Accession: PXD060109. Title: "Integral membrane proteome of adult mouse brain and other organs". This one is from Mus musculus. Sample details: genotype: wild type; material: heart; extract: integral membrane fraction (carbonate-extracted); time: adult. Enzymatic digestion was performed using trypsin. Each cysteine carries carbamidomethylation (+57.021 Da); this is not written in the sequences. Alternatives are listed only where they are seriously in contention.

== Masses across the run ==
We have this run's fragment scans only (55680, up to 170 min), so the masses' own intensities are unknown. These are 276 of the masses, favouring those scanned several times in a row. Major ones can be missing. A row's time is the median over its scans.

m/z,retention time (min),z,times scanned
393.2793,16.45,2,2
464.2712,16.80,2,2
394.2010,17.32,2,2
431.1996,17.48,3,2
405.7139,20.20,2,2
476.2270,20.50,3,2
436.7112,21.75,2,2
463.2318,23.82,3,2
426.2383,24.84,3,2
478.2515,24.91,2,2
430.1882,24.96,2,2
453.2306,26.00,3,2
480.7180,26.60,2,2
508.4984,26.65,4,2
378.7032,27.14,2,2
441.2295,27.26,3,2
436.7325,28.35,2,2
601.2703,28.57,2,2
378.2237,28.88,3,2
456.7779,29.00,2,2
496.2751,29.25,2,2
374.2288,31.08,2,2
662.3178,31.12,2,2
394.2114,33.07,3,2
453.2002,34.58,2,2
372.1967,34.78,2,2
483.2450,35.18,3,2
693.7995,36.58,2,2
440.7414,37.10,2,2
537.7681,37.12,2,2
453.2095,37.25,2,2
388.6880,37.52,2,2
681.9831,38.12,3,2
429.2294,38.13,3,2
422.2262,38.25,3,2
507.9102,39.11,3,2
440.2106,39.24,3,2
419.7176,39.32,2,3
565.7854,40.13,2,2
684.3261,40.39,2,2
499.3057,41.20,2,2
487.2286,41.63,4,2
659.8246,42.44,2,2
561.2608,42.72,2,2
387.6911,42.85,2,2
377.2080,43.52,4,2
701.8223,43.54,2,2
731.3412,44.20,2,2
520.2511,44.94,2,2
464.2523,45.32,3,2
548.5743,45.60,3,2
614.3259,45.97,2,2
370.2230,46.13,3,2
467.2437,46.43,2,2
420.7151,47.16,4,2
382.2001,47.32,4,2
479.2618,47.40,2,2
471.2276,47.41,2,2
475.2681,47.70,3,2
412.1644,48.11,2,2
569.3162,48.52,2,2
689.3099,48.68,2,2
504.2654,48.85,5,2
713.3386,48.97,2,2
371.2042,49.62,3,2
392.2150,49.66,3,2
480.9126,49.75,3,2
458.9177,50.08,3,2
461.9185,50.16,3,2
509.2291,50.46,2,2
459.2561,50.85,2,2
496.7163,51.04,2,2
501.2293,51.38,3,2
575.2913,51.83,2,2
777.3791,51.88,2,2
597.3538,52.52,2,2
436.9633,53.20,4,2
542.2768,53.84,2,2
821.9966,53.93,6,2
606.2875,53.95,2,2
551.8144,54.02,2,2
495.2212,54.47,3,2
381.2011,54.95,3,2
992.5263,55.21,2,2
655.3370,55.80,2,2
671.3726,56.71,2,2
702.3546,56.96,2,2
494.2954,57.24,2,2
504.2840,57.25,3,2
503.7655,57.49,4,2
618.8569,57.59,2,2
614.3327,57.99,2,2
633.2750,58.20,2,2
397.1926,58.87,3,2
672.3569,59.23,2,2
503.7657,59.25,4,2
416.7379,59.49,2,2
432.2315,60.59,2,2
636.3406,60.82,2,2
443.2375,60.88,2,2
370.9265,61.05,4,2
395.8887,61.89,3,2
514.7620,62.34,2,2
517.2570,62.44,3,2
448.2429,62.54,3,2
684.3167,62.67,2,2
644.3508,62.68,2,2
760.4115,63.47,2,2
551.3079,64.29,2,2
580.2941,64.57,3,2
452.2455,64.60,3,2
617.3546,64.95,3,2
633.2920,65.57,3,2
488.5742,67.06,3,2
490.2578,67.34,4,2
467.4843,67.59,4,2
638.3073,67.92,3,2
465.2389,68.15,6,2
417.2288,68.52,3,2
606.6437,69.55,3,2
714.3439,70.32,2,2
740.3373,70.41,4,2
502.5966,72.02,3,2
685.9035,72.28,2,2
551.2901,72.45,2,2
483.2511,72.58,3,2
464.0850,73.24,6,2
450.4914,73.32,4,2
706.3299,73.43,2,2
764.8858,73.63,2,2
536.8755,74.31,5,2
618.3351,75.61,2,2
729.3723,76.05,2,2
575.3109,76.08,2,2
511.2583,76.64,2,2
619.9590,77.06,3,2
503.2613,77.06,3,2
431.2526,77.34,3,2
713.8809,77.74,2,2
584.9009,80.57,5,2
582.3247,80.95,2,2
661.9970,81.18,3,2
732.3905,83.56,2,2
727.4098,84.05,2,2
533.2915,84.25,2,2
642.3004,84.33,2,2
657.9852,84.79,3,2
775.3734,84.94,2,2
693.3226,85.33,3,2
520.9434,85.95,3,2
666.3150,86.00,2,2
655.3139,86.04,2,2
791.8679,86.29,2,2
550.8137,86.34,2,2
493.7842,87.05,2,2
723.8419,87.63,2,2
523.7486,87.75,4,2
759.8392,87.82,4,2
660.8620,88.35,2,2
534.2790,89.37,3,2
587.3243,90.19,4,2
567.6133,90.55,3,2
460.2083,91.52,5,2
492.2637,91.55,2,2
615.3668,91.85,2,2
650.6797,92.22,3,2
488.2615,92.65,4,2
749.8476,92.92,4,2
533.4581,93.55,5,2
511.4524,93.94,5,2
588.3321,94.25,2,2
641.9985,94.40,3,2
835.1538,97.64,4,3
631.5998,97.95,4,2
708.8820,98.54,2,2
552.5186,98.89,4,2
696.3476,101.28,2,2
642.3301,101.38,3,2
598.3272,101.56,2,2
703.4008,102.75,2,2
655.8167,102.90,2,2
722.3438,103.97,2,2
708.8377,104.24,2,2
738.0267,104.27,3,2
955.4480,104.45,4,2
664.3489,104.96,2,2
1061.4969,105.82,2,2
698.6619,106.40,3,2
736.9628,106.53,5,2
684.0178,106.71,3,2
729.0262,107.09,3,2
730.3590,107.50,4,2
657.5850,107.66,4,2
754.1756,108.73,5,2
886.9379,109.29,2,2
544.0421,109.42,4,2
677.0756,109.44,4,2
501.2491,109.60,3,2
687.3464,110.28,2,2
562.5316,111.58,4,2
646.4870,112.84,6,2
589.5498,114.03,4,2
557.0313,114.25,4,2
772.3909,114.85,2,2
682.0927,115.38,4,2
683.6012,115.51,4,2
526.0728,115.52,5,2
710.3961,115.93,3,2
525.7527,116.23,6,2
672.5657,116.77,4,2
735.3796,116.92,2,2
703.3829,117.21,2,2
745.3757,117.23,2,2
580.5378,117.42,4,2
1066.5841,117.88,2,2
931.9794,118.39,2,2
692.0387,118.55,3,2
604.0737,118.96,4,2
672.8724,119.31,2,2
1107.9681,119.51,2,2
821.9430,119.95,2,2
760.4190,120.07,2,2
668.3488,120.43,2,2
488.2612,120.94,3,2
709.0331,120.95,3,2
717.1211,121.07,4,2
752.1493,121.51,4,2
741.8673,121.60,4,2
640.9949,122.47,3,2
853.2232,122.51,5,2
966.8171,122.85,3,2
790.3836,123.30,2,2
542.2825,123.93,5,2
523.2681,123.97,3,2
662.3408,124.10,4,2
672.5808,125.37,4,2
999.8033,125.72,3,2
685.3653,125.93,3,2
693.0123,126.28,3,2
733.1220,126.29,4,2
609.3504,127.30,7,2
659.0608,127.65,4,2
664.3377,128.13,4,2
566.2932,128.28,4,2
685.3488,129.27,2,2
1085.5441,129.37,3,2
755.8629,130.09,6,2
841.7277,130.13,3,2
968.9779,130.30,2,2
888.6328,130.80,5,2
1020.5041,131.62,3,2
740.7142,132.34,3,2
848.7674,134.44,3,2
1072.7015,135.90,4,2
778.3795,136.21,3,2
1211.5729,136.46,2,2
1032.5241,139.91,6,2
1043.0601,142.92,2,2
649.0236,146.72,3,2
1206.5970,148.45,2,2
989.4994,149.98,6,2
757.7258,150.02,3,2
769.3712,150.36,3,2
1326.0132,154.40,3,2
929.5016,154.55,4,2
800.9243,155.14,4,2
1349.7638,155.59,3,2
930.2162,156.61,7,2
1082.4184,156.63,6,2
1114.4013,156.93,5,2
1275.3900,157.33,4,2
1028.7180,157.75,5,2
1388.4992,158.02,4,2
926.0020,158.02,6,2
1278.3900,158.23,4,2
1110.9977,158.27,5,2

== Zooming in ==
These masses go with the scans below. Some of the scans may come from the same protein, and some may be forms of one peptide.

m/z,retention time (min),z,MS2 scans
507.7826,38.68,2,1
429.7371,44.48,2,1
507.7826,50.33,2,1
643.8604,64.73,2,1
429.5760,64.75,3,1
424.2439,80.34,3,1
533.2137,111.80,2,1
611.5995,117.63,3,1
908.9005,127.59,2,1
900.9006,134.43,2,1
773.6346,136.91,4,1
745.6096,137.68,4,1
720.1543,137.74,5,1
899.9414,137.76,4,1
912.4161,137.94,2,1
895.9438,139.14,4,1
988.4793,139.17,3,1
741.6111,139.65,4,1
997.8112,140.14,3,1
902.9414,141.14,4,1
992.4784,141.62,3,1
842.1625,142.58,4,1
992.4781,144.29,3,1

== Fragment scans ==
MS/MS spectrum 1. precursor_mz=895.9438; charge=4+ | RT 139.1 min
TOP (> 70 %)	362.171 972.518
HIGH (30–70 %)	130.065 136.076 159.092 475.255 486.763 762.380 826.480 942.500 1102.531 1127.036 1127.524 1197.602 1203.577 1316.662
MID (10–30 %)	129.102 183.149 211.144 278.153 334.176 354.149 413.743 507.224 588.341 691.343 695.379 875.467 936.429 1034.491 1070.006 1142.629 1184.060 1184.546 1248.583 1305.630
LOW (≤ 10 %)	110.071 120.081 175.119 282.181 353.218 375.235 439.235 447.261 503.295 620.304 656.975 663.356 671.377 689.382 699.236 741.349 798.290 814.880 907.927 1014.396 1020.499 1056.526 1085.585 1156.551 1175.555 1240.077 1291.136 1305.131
Candidate sequences: {"SKDFRDYLMSTHFWGPVANWGLPIAAINDMK": "99%"}
From: Mitochondrial pyruvate carrier 1 (Mpc1, P63030)
Peak identities:
278.153,y2
507.224,y4
620.304,y5
691.343,y6
762.380,y7
875.467,y8
972.518,y9
486.763,y9++
1142.629,y11
1156.551,b9
741.349,b12++
814.880,b13++
907.927,b14++
936.429,b15++
656.975,b16+++
1034.491,b17++
1070.006,b18++
1127.036,b19++
1248.583,b21++
1305.131,b22++
129.102,y1-H2O
1240.077,b21-NH3++
282.181,int PIA
353.218,int PIAA
110.071,immonium H
120.081,immonium F
136.076,immonium Y
159.092,immonium W
1305.630,b22++ 13C

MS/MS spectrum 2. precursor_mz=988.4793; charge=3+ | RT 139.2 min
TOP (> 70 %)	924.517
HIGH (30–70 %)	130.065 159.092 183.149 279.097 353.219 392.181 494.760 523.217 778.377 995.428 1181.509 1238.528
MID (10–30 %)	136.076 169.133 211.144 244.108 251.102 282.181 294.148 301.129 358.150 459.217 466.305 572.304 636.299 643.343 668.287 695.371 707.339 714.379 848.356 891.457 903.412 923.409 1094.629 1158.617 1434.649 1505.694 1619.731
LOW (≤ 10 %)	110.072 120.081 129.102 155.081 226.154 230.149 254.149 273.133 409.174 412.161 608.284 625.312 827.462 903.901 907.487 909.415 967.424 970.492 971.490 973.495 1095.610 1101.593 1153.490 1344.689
Candidate sequences: {"DYLMSTHFWGPVANWGLPIAAINDM(+15.99)K": "99%"}
From: Mitochondrial pyruvate carrier 1 (Mpc1, P63030)
Peak identities:
294.148,y2
409.174,y3
636.299,y5
707.339,y6
778.377,y7
891.457,y8
494.760,y9++
1101.593,y10
1158.617,y11
1344.689,y12
279.097,b2
392.181,b3
523.217,b4
848.356,b7
995.428,b8
1181.509,b9
1238.528,b10
668.287,b11++
1434.649,b12
1505.694,b13
1619.731,b14
903.412,b15++
129.102,y1-H2O
230.149,y2-CH4SO
459.217,y4-CH4SO
572.304,y5-CH4SO
643.343,y6-CH4SO
714.379,y7-CH4SO
827.462,y8-CH4SO
924.517,y9-CH4SO
970.492,y9-H2O
971.490,y9-NH3
923.409,b16-NH3++
251.102,a2
155.081,int GP
183.149,int LP-CO
211.144,int LP
244.108,int WG
254.149,int GPV
273.133,int NW-CO
282.181,int PIA
301.129,int NW
353.219,int PIAA
358.150,int NWG
466.305,int PIAAI
625.312,int PVANWG
110.072,immonium H
120.081,immonium F
136.076,immonium Y
159.092,immonium W

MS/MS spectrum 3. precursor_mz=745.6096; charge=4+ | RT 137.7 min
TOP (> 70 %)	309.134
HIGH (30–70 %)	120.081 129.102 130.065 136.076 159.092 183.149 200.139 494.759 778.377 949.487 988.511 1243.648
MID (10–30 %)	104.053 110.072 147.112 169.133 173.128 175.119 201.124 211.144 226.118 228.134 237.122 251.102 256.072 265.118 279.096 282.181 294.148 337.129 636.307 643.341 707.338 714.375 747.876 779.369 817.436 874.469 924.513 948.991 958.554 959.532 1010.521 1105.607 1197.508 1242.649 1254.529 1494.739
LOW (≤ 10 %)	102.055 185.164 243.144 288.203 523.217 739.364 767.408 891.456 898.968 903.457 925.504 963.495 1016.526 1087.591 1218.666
Relative to scan 2, this peptide measures about 15.99 Da heavier. Shared peaks include scan 2's b2, y2, y5, y6, y7, y8 and y9++. Moved by the same mass: scan 2's b9 to 1197.508, b10 to 1254.529.
Candidate sequences: {"DYLM(+15.99)STHFWGPVANWGLPIAAINDM(+15.99)K": "90%"}
From: Mitochondrial pyruvate carrier 1 (Mpc1, P63030)
Peak identities:
147.112,y1
294.148,y2
523.217,y4
636.307,y5
707.338,y6
778.377,y7
891.456,y8
988.511,y9
494.759,y9++
279.096,b2
1197.508,b9
1254.529,b10
129.102,y1-H2O
643.341,y6-CH4SO
714.375,y7-CH4SO
924.513,y9-CH4SO
251.102,a2
282.181,int PIA
104.053,immonium M
110.072,immonium H
120.081,immonium F
136.076,immonium Y
159.092,immonium W

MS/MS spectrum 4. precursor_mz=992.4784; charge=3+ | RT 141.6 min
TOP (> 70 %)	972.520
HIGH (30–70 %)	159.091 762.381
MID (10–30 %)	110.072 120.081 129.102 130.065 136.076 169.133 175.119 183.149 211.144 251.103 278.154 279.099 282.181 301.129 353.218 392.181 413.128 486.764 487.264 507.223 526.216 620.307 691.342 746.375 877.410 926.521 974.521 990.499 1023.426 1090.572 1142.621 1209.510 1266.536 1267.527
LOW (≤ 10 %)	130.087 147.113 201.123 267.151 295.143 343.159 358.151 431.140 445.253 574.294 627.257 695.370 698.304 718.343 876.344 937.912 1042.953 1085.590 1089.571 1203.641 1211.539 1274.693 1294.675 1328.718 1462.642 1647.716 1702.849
Compared with scan 1, the neutral mass is about 605.33 Da lighter. Shared peaks include scan 1's y2, y4, y5, y6, y7, y9, y9++ and y11.
Candidate sequences: {"DYLMS(+27.99)THFWGPVANWGLPIAAINDMK": "55%", "DYLMST(+27.99)HFWGPVANWGLPIAAINDMK": "30%"}
Localization is not certain.
From: Mitochondrial pyruvate carrier 1 (Mpc1, P63030)
Peak identities (best match):
147.113,y1
278.154,y2
507.223,y4
620.307,y5
691.342,y6
762.381,y7
972.520,y9
486.764,y9++
1085.590,y10
1142.621,y11
1328.718,y12
279.099,b2
392.181,b3
876.344,b7
1023.426,b8
1209.510,b9
1266.536,b10
1462.642,b12
1647.716,b14
129.102,y1-H2O
130.087,y1-NH3
251.103,a2
183.149,int LP-CO
211.144,int LP
282.181,int PIA
301.129,int NW
343.159,int IND
353.218,int PIAA
358.151,int NWG
110.072,immonium H
120.081,immonium F
136.076,immonium Y
159.091,immonium W
487.264,y9++ 13C

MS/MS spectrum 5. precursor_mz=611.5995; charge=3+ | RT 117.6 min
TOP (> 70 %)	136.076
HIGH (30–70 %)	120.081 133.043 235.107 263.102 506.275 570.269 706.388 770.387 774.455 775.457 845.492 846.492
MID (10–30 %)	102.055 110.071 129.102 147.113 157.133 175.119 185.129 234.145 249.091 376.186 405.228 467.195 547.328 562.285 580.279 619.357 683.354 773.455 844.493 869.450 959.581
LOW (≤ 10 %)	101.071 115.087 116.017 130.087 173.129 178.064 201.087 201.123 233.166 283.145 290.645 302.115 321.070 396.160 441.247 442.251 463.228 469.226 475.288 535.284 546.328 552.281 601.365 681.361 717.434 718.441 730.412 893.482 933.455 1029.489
Candidate sequences: {"M(+15.99)TFALCCYSLTFM(+15.99)R": "99%"}
From: Mitochondrial pyruvate carrier 1 (Mpc1, P63030)
Peak identities:
175.119,y1
469.226,y3
570.269,y4
683.354,y5
770.387,y6
933.455,y7
249.091,b2
396.160,b3
467.195,b4
580.279,b5
506.275,y4-CH4SO
619.357,y5-CH4SO
706.388,y6-CH4SO
869.450,y7-CH4SO
1029.489,y8-CH4SO
552.281,a5
120.081,immonium F
133.043,immonium C(cam)
136.076,immonium Y
Looks chimeric with: DFLAGGIAAAVSK, charge 2, m/z 610.34; its peaks: y1 147.113, y2 234.145, b2 263.102, b3 376.186, y5 475.288, y6 546.328, y9 773.455, y10 844.493

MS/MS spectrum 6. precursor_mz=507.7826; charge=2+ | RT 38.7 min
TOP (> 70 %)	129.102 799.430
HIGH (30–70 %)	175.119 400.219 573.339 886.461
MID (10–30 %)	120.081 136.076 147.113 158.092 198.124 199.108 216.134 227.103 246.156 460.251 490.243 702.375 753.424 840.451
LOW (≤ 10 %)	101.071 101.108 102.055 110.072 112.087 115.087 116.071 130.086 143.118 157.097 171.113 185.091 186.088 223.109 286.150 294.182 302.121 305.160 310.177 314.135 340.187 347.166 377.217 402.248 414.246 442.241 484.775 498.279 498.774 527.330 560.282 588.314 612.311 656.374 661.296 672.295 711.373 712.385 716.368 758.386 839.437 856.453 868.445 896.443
Candidate sequences: {"KSPEIIS(+27.99)GR": "90%"}
From: Mitochondrial pyruvate carrier 1 (Mpc1, P63030)
Peak identities:
175.119,y1
347.166,y3
460.251,y4
573.339,y5
702.375,y6
799.430,y7
400.219,y7++
886.461,y8
216.134,b2
840.451,b8
158.092,y1-NH3
442.241,y4-H2O
868.445,y8-H2O
198.124,b2-H2O
199.108,b2-NH3
101.108,a1
498.774,prec-H2O++
157.097,int SP-CO
185.091,int SP
227.103,int PE
314.135,int SPE
340.187,int PEI
102.055,immonium E
112.087,immonium R-NH3

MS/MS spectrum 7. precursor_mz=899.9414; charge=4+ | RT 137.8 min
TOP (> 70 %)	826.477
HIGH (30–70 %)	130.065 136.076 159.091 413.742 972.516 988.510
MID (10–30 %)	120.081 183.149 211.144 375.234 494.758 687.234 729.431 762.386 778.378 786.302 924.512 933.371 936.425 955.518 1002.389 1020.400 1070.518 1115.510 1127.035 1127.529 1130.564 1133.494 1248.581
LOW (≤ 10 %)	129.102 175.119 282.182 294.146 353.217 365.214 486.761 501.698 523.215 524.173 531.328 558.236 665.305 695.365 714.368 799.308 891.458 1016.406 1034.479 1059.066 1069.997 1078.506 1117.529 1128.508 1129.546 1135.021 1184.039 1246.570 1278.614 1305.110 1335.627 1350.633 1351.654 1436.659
Compared with scan 1, this peptide measures about 15.99 Da heavier. Recurring here: scan 1's b15++, b17++, b18++, b19++, b21++ and b22++. Moved by the same mass: that scan's y2 to 294.146, y4 to 523.215, y7 to 778.378, y8 to 891.458, y9 to 988.510.
Candidate sequences: {"SKDFRDYLMSTHFWGPVANWGLPIAAINDM(+15.99)K": "90%"}
From: Mitochondrial pyruvate carrier 1 (Mpc1, P63030)
Peak identities:
294.146,y2
523.215,y4
778.378,y7
891.458,y8
988.510,y9
494.758,y9++
936.425,b15++
1034.479,b17++
1069.997,b18++
1127.035,b19++
1248.581,b21++
1305.110,b22++
129.102,y1-H2O
924.512,y9-CH4SO
282.182,int PIA
353.217,int PIAA
120.081,immonium F
136.076,immonium Y
159.091,immonium W
1127.529,b19++ 13C

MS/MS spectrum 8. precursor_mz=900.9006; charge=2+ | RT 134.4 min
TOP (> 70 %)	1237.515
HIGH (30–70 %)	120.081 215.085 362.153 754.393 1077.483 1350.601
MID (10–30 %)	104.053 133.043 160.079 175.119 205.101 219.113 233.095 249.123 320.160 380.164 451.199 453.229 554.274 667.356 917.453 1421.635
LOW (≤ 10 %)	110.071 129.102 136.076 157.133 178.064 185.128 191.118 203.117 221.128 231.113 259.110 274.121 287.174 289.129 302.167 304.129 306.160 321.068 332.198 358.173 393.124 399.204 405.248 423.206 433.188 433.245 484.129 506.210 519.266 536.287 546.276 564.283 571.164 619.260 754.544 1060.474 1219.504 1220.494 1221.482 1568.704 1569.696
Candidate sequences: {"MTFALCCYSLTFMR": "99%"}
From: Mitochondrial pyruvate carrier 1 (Mpc1, P63030)
Peak identities:
175.119,y1
306.160,y2
453.229,y3
554.274,y4
667.356,y5
754.393,y6
917.453,y7
1077.483,y8
1237.515,y9
619.260,y9++
1350.601,y10
1421.635,y11
1568.704,y12
233.095,b2
380.164,b3
451.199,b4
564.283,b5
289.129,y2-NH3
1219.504,y9-H2O
1220.494,y9-NH3
215.085,b2-H2O
362.153,b3-H2O
433.188,b4-H2O
546.276,b5-H2O
205.101,a2
423.206,a4
536.287,a5
157.133,int AL-CO
185.128,int AL
191.118,int FA-CO
219.113,int FA
221.128,int TF-CO
231.113,int TF-H2O
249.123,int TF
274.121,int LC
320.160,int TFA
321.068,int CC
332.198,int FAL
433.245,int TFAL
484.129,int CCY
571.164,int CCYS
104.053,immonium M
120.081,immonium F
133.043,immonium C(cam)
136.076,immonium Y
1569.696,y12 13C

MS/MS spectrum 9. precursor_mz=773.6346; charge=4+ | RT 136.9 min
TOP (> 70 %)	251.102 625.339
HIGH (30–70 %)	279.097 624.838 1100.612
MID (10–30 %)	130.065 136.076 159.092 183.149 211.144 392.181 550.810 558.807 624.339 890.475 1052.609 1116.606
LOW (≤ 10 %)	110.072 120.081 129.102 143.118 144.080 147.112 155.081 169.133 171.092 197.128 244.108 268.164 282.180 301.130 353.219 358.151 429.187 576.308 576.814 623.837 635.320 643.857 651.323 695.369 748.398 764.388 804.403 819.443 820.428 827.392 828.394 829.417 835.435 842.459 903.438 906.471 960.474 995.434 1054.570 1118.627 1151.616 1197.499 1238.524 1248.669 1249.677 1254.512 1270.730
Against scan 3, this peptide measures about 112.10 Da heavier. The peaks in common include that scan's b2, b9, b10 and y1. Shifted by that mass: that scan's y4 to 635.320 (y5 here), y5 to 748.398 (y6 here), y6 to 819.443 (y7 here), y7 to 890.475 (y8 here), y9 to 1100.612 (y10 here).
Candidate sequences: {"DYLM(+15.99)STHFWGPVANWGLPIAAINDMKK": "70%", "DYLMSTHFWGPVANWGLPIAAINDM(+15.99)KK": "20%"}
Localization is not certain.
From: Mitochondrial pyruvate carrier 1 (Mpc1, P63030)
Peak identities (best match):
147.112,y1
635.320,y5
748.398,y6
819.443,y7
890.475,y8
1100.612,y10
550.810,y10++
1270.730,y12
279.097,b2
392.181,b3
1197.499,b9
1254.512,b10
129.102,y1-H2O
251.102,a2
268.164,int PVA
282.180,int PIA
353.219,int PIAA
358.151,int NWG
429.187,int ANWG
110.072,immonium H
120.081,immonium F
136.076,immonium Y
159.092,immonium W

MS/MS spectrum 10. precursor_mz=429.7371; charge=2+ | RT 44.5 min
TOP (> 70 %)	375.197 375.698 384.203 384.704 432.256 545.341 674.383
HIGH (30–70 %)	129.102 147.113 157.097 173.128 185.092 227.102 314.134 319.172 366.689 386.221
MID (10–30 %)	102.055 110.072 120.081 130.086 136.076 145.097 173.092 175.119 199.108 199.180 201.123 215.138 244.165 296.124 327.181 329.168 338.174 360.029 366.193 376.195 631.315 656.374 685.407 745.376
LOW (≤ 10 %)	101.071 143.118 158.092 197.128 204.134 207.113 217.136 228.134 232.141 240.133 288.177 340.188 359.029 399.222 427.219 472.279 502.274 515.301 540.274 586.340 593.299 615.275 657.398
Candidate sequences: {"SPEIISGR": "99%"}
From: Mitochondrial pyruvate carrier 1 (Mpc1, P63030)
Peak identities:
175.119,y1
232.141,y2
319.172,y3
432.256,y4
545.341,y5
674.383,y6
386.221,y7++
185.092,b2
314.134,b3
427.219,b4
158.092,y1-NH3
656.374,y6-H2O
296.124,b3-H2O
157.097,a2
399.222,a4
340.188,int PEI
102.055,immonium E

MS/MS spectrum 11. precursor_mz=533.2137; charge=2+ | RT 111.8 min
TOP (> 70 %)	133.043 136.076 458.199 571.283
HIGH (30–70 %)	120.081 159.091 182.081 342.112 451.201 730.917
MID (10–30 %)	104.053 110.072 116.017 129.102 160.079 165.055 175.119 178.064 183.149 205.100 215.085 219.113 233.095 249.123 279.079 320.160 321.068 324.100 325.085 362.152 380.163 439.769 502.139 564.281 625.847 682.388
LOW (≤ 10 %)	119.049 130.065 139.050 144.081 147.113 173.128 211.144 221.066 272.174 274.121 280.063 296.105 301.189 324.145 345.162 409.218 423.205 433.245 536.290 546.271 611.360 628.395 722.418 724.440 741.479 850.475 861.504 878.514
Against scan 8, the neutral mass is about 735.37 Da lighter. The peaks in common include scan 8's b2, b3, b4 and b5. Shifted by that mass: scan 8's y7 to 182.081 (y1 here), y8 to 342.112 (y2 here), y9 to 502.139 (y3 here).
Candidate sequences: {"MTFALCCY": "99%"}
From: Mitochondrial pyruvate carrier 1 (Mpc1, P63030)
Peak identities:
182.081,y1
342.112,y2
502.139,y3
233.095,b2
380.163,b3
451.201,b4
564.281,b5
324.100,y2-H2O
215.085,b2-H2O
362.152,b3-H2O
546.271,b5-H2O
205.100,a2
423.205,a4
536.290,a5
320.160,int TFA
433.245,int TFAL
104.053,immonium M
120.081,immonium F
133.043,immonium C(cam)
136.076,immonium Y

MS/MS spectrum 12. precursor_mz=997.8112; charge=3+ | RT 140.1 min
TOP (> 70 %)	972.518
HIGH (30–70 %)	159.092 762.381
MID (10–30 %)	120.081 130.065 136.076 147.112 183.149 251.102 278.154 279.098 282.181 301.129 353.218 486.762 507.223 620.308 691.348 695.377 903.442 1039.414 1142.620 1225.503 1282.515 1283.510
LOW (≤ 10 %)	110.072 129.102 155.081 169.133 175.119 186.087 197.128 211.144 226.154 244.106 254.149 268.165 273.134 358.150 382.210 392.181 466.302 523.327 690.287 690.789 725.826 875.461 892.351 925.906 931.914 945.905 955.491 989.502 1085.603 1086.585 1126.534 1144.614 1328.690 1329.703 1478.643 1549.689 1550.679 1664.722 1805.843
Compared with scan 1, this peptide measures about 589.33 Da lighter. Recurring here: that scan's y4, y5, y6, y7, y8, y9, y9++ and y11.
Candidate sequences: {"DYLM(+15.99)S(+27.99)THFWGPVANWGLPIAAINDMK": "55%", "DYLM(+15.99)ST(+27.99)HFWGPVANWGLPIAAINDMK": "30%"}
Localization is not certain.
From: Mitochondrial pyruvate carrier 1 (Mpc1, P63030)
Peak identities (best match):
147.112,y1
278.154,y2
507.223,y4
620.308,y5
691.348,y6
762.381,y7
875.461,y8
972.518,y9
486.762,y9++
1085.603,y10
1142.620,y11
1328.690,y12
279.098,b2
392.181,b3
892.351,b7
1039.414,b8
1225.503,b9
1282.515,b10
690.287,b11++
1478.643,b12
1549.689,b13
129.102,y1-H2O
955.491,y9-NH3
251.102,a2
155.081,int GP
169.133,int PV-CO
183.149,int LP-CO
186.087,int AN
197.128,int PV
211.144,int LP
244.106,int WG
254.149,int GPV
268.165,int PVA
273.134,int NW-CO
282.181,int PIA
301.129,int NW
353.218,int PIAA
358.150,int NWG
382.210,int PVAN
466.302,int PIAAI
110.072,immonium H
120.081,immonium F
136.076,immonium Y
159.092,immonium W
690.789,b11++ 13C
1283.510,b10 13C
1329.703,y12 13C
1550.679,b13 13C

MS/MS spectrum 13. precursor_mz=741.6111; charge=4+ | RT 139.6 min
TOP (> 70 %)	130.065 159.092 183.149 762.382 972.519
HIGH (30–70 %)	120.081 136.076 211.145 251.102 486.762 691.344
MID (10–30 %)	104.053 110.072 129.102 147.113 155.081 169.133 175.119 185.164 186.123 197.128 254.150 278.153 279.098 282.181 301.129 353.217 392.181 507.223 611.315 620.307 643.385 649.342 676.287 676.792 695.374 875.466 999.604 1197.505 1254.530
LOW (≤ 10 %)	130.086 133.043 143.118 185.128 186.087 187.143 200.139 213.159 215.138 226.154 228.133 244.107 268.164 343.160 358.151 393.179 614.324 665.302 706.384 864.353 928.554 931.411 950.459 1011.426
Relative to scan 3, the neutral mass is about 15.99 Da lighter. Shared peaks include scan 3's b2, b9, b10 and y1. Moved by the same mass: scan 3's y2 to 278.153, y4 to 507.223, y5 to 620.307, y6 to 691.344, y7 to 762.382.
Candidate sequences: {"DYLM(+15.99)STHFWGPVANWGLPIAAINDMK": "99%"}
From: Mitochondrial pyruvate carrier 1 (Mpc1, P63030)
Peak identities:
147.113,y1
278.153,y2
393.179,y3
507.223,y4
620.307,y5
691.344,y6
762.382,y7
875.466,y8
972.519,y9
486.762,y9++
279.098,b2
392.181,b3
864.353,b7
1011.426,b8
1197.505,b9
1254.530,b10
676.287,b11++
129.102,y1-H2O
130.086,y1-NH3
931.411,b16-NH3++
251.102,a2
155.081,int GP
169.133,int PV-CO
183.149,int LP-CO
185.128,int IA
186.087,int AN
197.128,int PV
200.139,int IN-CO
211.145,int LP
228.133,int IN
244.107,int WG
254.150,int GPV
268.164,int PVA
282.181,int PIA
301.129,int NW
343.160,int IND
353.217,int PIAA
358.151,int NWG
104.053,immonium M
110.072,immonium H
120.081,immonium F
136.076,immonium Y
159.092,immonium W
676.792,b11++ 13C

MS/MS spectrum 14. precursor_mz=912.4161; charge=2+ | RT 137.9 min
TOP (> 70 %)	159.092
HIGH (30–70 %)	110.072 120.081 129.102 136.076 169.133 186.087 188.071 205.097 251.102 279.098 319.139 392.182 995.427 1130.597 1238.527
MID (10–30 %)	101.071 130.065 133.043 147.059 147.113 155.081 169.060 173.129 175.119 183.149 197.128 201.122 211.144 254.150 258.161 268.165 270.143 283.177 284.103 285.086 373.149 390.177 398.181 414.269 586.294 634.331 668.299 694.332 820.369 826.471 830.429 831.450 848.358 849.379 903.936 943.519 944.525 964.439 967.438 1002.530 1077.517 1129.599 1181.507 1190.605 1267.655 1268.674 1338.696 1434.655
Relative to scan 2, this peptide measures about 1139.60 Da lighter. Recurring here: that scan's b2, b3, b7, b8, b9, b10, b11++ and b12. Shifted by that mass: that scan's y12 to 205.097 (y1 here).
Candidate sequences: {"DYLMSTHFWGPVANW": "98%"}
From: Mitochondrial pyruvate carrier 1 (Mpc1, P63030)
Peak identities:
205.097,y1
319.139,y2
390.177,y3
586.294,y5
279.098,b2
392.182,b3
848.358,b7
995.427,b8
1181.507,b9
1238.527,b10
668.299,b11++
1434.655,b12
373.149,y3-NH3
251.102,a2
820.369,a7
967.438,a8
155.081,int GP
169.133,int PV-CO
186.087,int AN
197.128,int PV
254.150,int GPV
268.165,int PVA
110.072,immonium H
120.081,immonium F
136.076,immonium Y
159.092,immonium W

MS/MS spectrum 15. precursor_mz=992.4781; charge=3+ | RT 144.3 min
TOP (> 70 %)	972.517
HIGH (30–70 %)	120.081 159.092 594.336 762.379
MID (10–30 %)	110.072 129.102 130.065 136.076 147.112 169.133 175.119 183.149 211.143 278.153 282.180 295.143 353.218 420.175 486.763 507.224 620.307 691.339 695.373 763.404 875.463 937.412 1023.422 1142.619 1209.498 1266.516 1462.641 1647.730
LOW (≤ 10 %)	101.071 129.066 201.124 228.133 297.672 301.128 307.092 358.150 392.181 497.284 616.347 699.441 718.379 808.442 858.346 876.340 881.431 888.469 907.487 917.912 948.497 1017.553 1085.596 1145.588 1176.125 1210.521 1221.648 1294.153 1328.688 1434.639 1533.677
Relative to scan 13, the neutral mass is about 12.00 Da heavier. The peaks in common include that scan's y2, y4, y5, y6, y7, y8, y9 and y9++. Shifted by that mass: scan 13's b8 to 1023.422, b9 to 1209.498, b10 to 1266.516.
Candidate sequences: {"(+27.99)-DYLMSTHFWGPVANWGLPIAAINDMK": "70%"}
From: Mitochondrial pyruvate carrier 1 (Mpc1, P63030), if the peptide is right
Peak identities:
147.112,y1
278.153,y2
507.224,y4
620.307,y5
691.339,y6
762.379,y7
875.463,y8
972.517,y9
486.763,y9++
1085.596,y10
1142.619,y11
1328.688,y12
307.092,b2
420.175,b3
1023.422,b8
1209.498,b9
1266.516,b10
1462.641,b12
1533.677,b13
1647.730,b14
129.102,y1-H2O
858.346,b7-H2O
392.181,a3
1434.639,a12
183.149,int LP-CO
211.143,int LP
228.133,int IN
282.180,int PIA
301.128,int NW
353.218,int PIAA
358.150,int NWG
110.072,immonium H
120.081,immonium F
136.076,immonium Y
159.092,immonium W

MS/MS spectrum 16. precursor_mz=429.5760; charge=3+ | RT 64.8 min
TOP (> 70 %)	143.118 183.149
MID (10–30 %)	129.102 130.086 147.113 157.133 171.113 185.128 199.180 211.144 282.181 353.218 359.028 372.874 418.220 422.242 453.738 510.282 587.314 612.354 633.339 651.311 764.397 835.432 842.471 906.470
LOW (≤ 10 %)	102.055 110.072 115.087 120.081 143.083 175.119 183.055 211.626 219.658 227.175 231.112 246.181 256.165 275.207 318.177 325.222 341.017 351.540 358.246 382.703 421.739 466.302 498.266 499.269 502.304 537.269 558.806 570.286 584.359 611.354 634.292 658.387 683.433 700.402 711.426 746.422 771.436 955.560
Candidate sequences: {"GLPIAAINDM(+15.99)KK": "99%"}
From: Mitochondrial pyruvate carrier 1 (Mpc1, P63030)
Peak identities:
147.113,y1
275.207,y2
422.242,y3
211.626,y3++
537.269,y4
651.311,y5
764.397,y6
382.703,y6++
835.432,y7
418.220,y7++
906.470,y8
453.738,y8++
510.282,y9++
558.806,y10++
372.874,y10+++
171.113,b2
129.102,y1-H2O
130.086,y1-NH3
358.246,y3-CH4SO
587.314,y5-CH4SO
634.292,y5-NH3
700.402,y6-CH4SO
771.436,y7-CH4SO
842.471,y8-CH4SO
421.739,y8-CH4SO++
955.560,y9-CH4SO
143.118,a2
256.165,int IAA
282.181,int PIA
353.218,int PIAA
466.302,int PIAAI

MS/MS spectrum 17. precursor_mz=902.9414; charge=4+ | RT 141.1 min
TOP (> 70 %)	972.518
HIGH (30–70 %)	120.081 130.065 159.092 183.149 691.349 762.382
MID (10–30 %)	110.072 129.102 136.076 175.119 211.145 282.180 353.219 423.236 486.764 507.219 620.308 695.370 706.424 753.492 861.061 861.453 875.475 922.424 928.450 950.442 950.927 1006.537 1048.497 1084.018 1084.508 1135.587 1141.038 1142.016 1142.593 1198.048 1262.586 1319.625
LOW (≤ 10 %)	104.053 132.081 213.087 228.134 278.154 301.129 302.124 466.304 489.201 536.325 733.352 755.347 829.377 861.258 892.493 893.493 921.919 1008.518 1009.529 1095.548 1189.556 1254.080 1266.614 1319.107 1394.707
Candidate sequences: {"S(+27.99)KDFRDYLMSTHFWGPVANWGLPIAAINDMK": "15%", "SKDFRDYLMS(+27.99)THFWGPVANWGLPIAAINDMK": "10%", "SKDFRDYLMST(+27.99)HFWGPVANWGLPIAAINDMK": "5%"}
Localization is not certain.
From: Mitochondrial pyruvate carrier 1 (Mpc1, P63030), if the peptide is right
Peak identities (best match):
278.154,y2
507.219,y4
620.308,y5
691.349,y6
762.382,y7
875.475,y8
972.518,y9
486.764,y9++
755.347,b12++
921.919,b14++
950.442,b15++
1048.497,b17++
1084.018,b18++
1141.038,b19++
1262.586,b21++
1319.107,b22++
129.102,y1-H2O
489.201,b4-NH3
1254.080,b21-NH3++
183.149,int LP-CO
211.145,int LP
228.134,int IN
282.180,int PIA
301.129,int NW
353.219,int PIAA
466.304,int PIAAI
104.053,immonium M
110.072,immonium H
120.081,immonium F
136.076,immonium Y
159.092,immonium W
922.424,b14++ 13C

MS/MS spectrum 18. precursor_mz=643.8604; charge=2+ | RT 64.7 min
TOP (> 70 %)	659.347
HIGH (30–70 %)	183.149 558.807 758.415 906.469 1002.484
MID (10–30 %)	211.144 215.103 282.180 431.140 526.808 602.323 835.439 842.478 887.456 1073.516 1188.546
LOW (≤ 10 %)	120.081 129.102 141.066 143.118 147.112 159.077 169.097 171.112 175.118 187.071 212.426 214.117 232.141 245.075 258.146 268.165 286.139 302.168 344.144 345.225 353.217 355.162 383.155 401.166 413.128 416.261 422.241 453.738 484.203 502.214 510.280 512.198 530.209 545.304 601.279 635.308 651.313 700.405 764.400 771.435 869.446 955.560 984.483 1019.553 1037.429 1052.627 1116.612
Same neutral mass as scan 16, at another charge and at about the same time. Recurring here: that scan's y3, y5, y6, y7, y8, y8++, y9++ and y10++.
Candidate sequences: {"GLPIAAINDM(+15.99)KK": "99%"}
From: Mitochondrial pyruvate carrier 1 (Mpc1, P63030)
Peak identities:
147.112,y1
422.241,y3
651.313,y5
764.400,y6
835.439,y7
906.469,y8
453.738,y8++
1019.553,y9
510.280,y9++
1116.612,y10
558.807,y10++
171.112,b2
268.165,b3
129.102,y1-H2O
771.435,y7-CH4SO
955.560,y9-CH4SO
526.808,y10-CH4SO++
143.118,a2
282.180,int PIA
353.217,int PIAA

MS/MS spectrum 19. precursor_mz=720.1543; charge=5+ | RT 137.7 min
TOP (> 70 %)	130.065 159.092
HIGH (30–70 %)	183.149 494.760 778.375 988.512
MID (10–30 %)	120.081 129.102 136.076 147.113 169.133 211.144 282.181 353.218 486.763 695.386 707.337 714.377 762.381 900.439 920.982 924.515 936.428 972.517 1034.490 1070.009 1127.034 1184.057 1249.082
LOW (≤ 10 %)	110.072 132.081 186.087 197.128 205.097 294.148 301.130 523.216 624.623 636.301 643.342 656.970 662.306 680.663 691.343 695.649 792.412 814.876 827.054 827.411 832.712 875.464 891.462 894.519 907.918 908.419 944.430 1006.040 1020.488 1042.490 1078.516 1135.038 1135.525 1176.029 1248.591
Same neutral mass as scan 7, at another charge and at about the same time. Recurring here: that scan's b19++, b21++, y2, y4, y7, y8, y9 and y9++.
Candidate sequences: {"SKDFRDYLMSTHFWGPVANWGLPIAAINDM(+15.99)K": "99%"}
From: Mitochondrial pyruvate carrier 1 (Mpc1, P63030)
Peak identities:
147.113,y1
294.148,y2
523.216,y4
636.301,y5
707.337,y6
778.375,y7
891.462,y8
988.512,y9
494.760,y9++
814.876,b13++
907.918,b14++
936.428,b15++
624.623,b15+++
656.970,b16+++
1034.490,b17++
1070.009,b18++
1127.034,b19++
1248.591,b21++
129.102,y1-H2O
643.342,y6-CH4SO
714.377,y7-CH4SO
924.515,y9-CH4SO
169.133,int PV-CO
183.149,int LP-CO
186.087,int AN
197.128,int PV
211.144,int LP
282.181,int PIA
301.130,int NW
353.218,int PIAA
110.072,immonium H
120.081,immonium F
136.076,immonium Y
159.092,immonium W
908.419,b14++ 13C
1249.082,b21++ 13C

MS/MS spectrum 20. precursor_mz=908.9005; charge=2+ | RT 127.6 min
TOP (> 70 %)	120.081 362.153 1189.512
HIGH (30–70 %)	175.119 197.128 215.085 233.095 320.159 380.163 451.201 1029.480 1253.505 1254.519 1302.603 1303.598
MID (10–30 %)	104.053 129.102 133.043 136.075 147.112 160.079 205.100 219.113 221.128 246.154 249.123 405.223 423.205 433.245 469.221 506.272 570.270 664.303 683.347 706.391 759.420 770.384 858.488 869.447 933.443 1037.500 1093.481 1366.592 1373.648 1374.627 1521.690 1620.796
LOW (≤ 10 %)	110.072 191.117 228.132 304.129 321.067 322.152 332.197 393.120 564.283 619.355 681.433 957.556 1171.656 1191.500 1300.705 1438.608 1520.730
Compared with scan 5, this peptide measures about 15.99 Da lighter. Recurring here: that scan's y1, y3, y4, y5, y6 and y7. Shifted by that mass: scan 5's b2 to 233.095, b3 to 380.163, b4 to 451.201, b5 to 564.283.
Candidate sequences: {"MTFALCCYSLTFM(+15.99)R": "99%"}
From: Mitochondrial pyruvate carrier 1 (Mpc1, P63030)
Peak identities:
175.119,y1
322.152,y2
469.221,y3
570.270,y4
683.347,y5
770.384,y6
933.443,y7
1093.481,y8
1253.505,y9
1366.592,y10
233.095,b2
380.163,b3
451.201,b4
564.283,b5
405.223,y3-CH4SO
506.272,y4-CH4SO
619.355,y5-CH4SO
706.391,y6-CH4SO
869.447,y7-CH4SO
1029.480,y8-CH4SO
1189.512,y9-CH4SO
215.085,b2-H2O
362.153,b3-H2O
205.100,a2
423.205,a4
191.117,int FA-CO
219.113,int FA
221.128,int TF-CO
249.123,int TF
320.159,int TFA
321.067,int CC
332.197,int FAL
433.245,int TFAL
104.053,immonium M
120.081,immonium F
133.043,immonium C(cam)
136.075,immonium Y
1254.519,y9 13C

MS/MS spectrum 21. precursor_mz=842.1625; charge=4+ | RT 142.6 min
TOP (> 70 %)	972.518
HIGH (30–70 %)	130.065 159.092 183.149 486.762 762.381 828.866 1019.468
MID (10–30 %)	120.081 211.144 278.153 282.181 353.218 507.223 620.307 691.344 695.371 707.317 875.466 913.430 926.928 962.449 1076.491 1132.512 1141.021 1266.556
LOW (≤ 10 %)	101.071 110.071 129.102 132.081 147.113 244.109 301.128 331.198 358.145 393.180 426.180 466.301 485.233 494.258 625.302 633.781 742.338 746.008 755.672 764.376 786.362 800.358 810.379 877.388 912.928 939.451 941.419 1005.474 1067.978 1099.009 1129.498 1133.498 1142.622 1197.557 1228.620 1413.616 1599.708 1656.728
Against scan 1, this peptide measures about 215.13 Da lighter. Recurring here: scan 1's y4, y5, y6, y7, y8, y9, y9++ and y11. Shifted by that mass, divided by the ion's charge: that scan's b9 to 941.419 (b7 here), b12++ to 633.781 (b10++ here), b13++ to 707.317 (b11++ here), b14++ to 800.358 (b12++ here), b15++ to 828.866 (b13++ here).
Candidate sequences: {"DFRDYLMSTHFWGPVANWGLPIAAINDMK": "99%"}
From: Mitochondrial pyruvate carrier 1 (Mpc1, P63030)
Peak identities:
147.113,y1
278.153,y2
393.180,y3
507.223,y4
620.307,y5
691.344,y6
762.381,y7
875.466,y8
972.518,y9
486.762,y9++
1142.622,y11
810.379,b6
941.419,b7
1129.498,b9
1266.556,b10
633.781,b10++
1413.616,b11
707.317,b11++
1599.708,b12
800.358,b12++
1656.728,b13
828.866,b13++
877.388,b14++
926.928,b15++
962.449,b16++
1019.468,b17++
1141.021,b19++
1197.557,b20++
129.102,y1-H2O
1132.512,b19-NH3++
183.149,int LP-CO
211.144,int LP
244.109,int WG
282.181,int PIA
301.128,int NW
353.218,int PIAA
466.301,int PIAAI
110.071,immonium H
120.081,immonium F
159.092,immonium W

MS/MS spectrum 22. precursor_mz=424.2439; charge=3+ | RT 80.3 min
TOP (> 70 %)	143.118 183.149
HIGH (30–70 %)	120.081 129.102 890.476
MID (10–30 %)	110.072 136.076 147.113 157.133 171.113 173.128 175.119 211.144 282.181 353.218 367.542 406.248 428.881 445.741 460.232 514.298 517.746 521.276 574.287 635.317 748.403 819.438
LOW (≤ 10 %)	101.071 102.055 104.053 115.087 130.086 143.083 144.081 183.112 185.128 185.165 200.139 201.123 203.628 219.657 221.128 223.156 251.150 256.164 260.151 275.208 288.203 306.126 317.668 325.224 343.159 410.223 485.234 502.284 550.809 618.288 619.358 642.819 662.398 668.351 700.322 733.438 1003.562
Compared with scan 16, the neutral mass is about 16.00 Da lighter. Recurring here: that scan's b2, y1 and y2. Moved by the same mass, divided by the ion's charge: that scan's y3 to 406.248, y3++ to 203.628, y4 to 521.276, y5 to 635.317, y6 to 748.403.
Candidate sequences: {"GLPIAAINDMKK": "99%"}
From: Mitochondrial pyruvate carrier 1 (Mpc1, P63030)
Peak identities:
147.113,y1
275.208,y2
406.248,y3
203.628,y3++
521.276,y4
635.317,y5
748.403,y6
819.438,y7
410.223,y7++
890.476,y8
445.741,y8++
1003.562,y9
502.284,y9++
550.809,y10++
367.542,y10+++
171.113,b2
129.102,y1-H2O
130.086,y1-NH3
618.288,y5-NH3
143.118,a2
256.164,int IAA
282.181,int PIA
343.159,int IND
353.218,int PIAA
104.053,immonium M

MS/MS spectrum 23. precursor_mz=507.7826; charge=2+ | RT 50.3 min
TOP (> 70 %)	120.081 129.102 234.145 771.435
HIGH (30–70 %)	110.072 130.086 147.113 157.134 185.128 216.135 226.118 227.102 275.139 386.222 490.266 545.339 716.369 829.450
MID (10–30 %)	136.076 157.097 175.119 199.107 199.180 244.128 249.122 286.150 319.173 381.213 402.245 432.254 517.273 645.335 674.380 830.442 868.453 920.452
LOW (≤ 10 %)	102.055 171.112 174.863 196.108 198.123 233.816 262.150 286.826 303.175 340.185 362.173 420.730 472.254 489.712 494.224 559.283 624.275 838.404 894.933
Relative to scan 10, this peptide measures about 156.09 Da heavier. The peaks in common include scan 10's y1, y3, y4, y5, y6 and y7++.
Candidate sequences: {"KS(+27.99)PEIISGR": "75%", "(+27.99)-KSPEIISGR": "10%"}
Localization is not certain.
From: Mitochondrial pyruvate carrier 1 (Mpc1, P63030)
Peak identities (best match):
175.119,y1
319.173,y3
432.254,y4
545.339,y5
674.380,y6
771.435,y7
386.222,y7++
244.128,b2
420.730,b8++
868.453,y8-H2O
226.118,b2-H2O
227.102,b2-NH3
340.185,b6-NH3++
216.135,a2
102.055,immonium E

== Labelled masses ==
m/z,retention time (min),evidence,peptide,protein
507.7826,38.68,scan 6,KSPEIIS(+27.99)GR,Mpc1
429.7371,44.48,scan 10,SPEIISGR,Mpc1
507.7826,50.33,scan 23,KS(+27.99)PEIISGR (site uncertain),Mpc1
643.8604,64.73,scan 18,GLPIAAINDM(+15.99)KK,Mpc1
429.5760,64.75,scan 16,GLPIAAINDM(+15.99)KK,Mpc1
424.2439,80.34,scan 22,GLPIAAINDMKK,Mpc1
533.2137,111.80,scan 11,MTFALCCY,Mpc1
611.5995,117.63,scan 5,M(+15.99)TFALCCYSLTFM(+15.99)R,Mpc1
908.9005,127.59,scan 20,MTFALCCYSLTFM(+15.99)R,Mpc1
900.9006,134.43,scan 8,MTFALCCYSLTFMR,Mpc1
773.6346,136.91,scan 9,DYLM(+15.99)STHFWGPVANWGLPIAAINDMKK (site uncertain),Mpc1
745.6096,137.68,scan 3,DYLM(+15.99)STHFWGPVANWGLPIAAINDM(+15.99)K,Mpc1
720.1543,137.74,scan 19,SKDFRDYLMSTHFWGPVANWGLPIAAINDM(+15.99)K,Mpc1
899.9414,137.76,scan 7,SKDFRDYLMSTHFWGPVANWGLPIAAINDM(+15.99)K,Mpc1
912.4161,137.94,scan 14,DYLMSTHFWGPVANW,Mpc1
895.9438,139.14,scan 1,SKDFRDYLMSTHFWGPVANWGLPIAAINDMK,Mpc1
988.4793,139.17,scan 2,DYLMSTHFWGPVANWGLPIAAINDM(+15.99)K,Mpc1
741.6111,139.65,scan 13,DYLM(+15.99)STHFWGPVANWGLPIAAINDMK,Mpc1
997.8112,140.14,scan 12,DYLM(+15.99)S(+27.99)THFWGPVANWGLPIAAINDMK (site uncertain),Mpc1
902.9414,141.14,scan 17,S(+27.99)KDFRDYLMSTHFWGPVANWGLPIAAINDMK (only a guess),"Mpc1, if the peptide is right"
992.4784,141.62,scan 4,DYLMS(+27.99)THFWGPVANWGLPIAAINDMK (site uncertain),Mpc1
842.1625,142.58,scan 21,DFRDYLMSTHFWGPVANWGLPIAAINDMK,Mpc1
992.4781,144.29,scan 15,(+27.99)-DYLMSTHFWGPVANWGLPIAAINDMK (uncertain),"Mpc1, if the peptide is right"

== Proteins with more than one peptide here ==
- Scans 1, 2, 3, 4, 5, 6, 7, 8, 9, 10, 11, 12, 13, 14, 16, 18, 19, 20, 21, 22 and 23: 10 peptides of Mitochondrial pyruvate carrier 1 (Mpc1, P63030). These scans cover residues 15-68 of its 109 residues. Scans 15 and 17 may belong here too.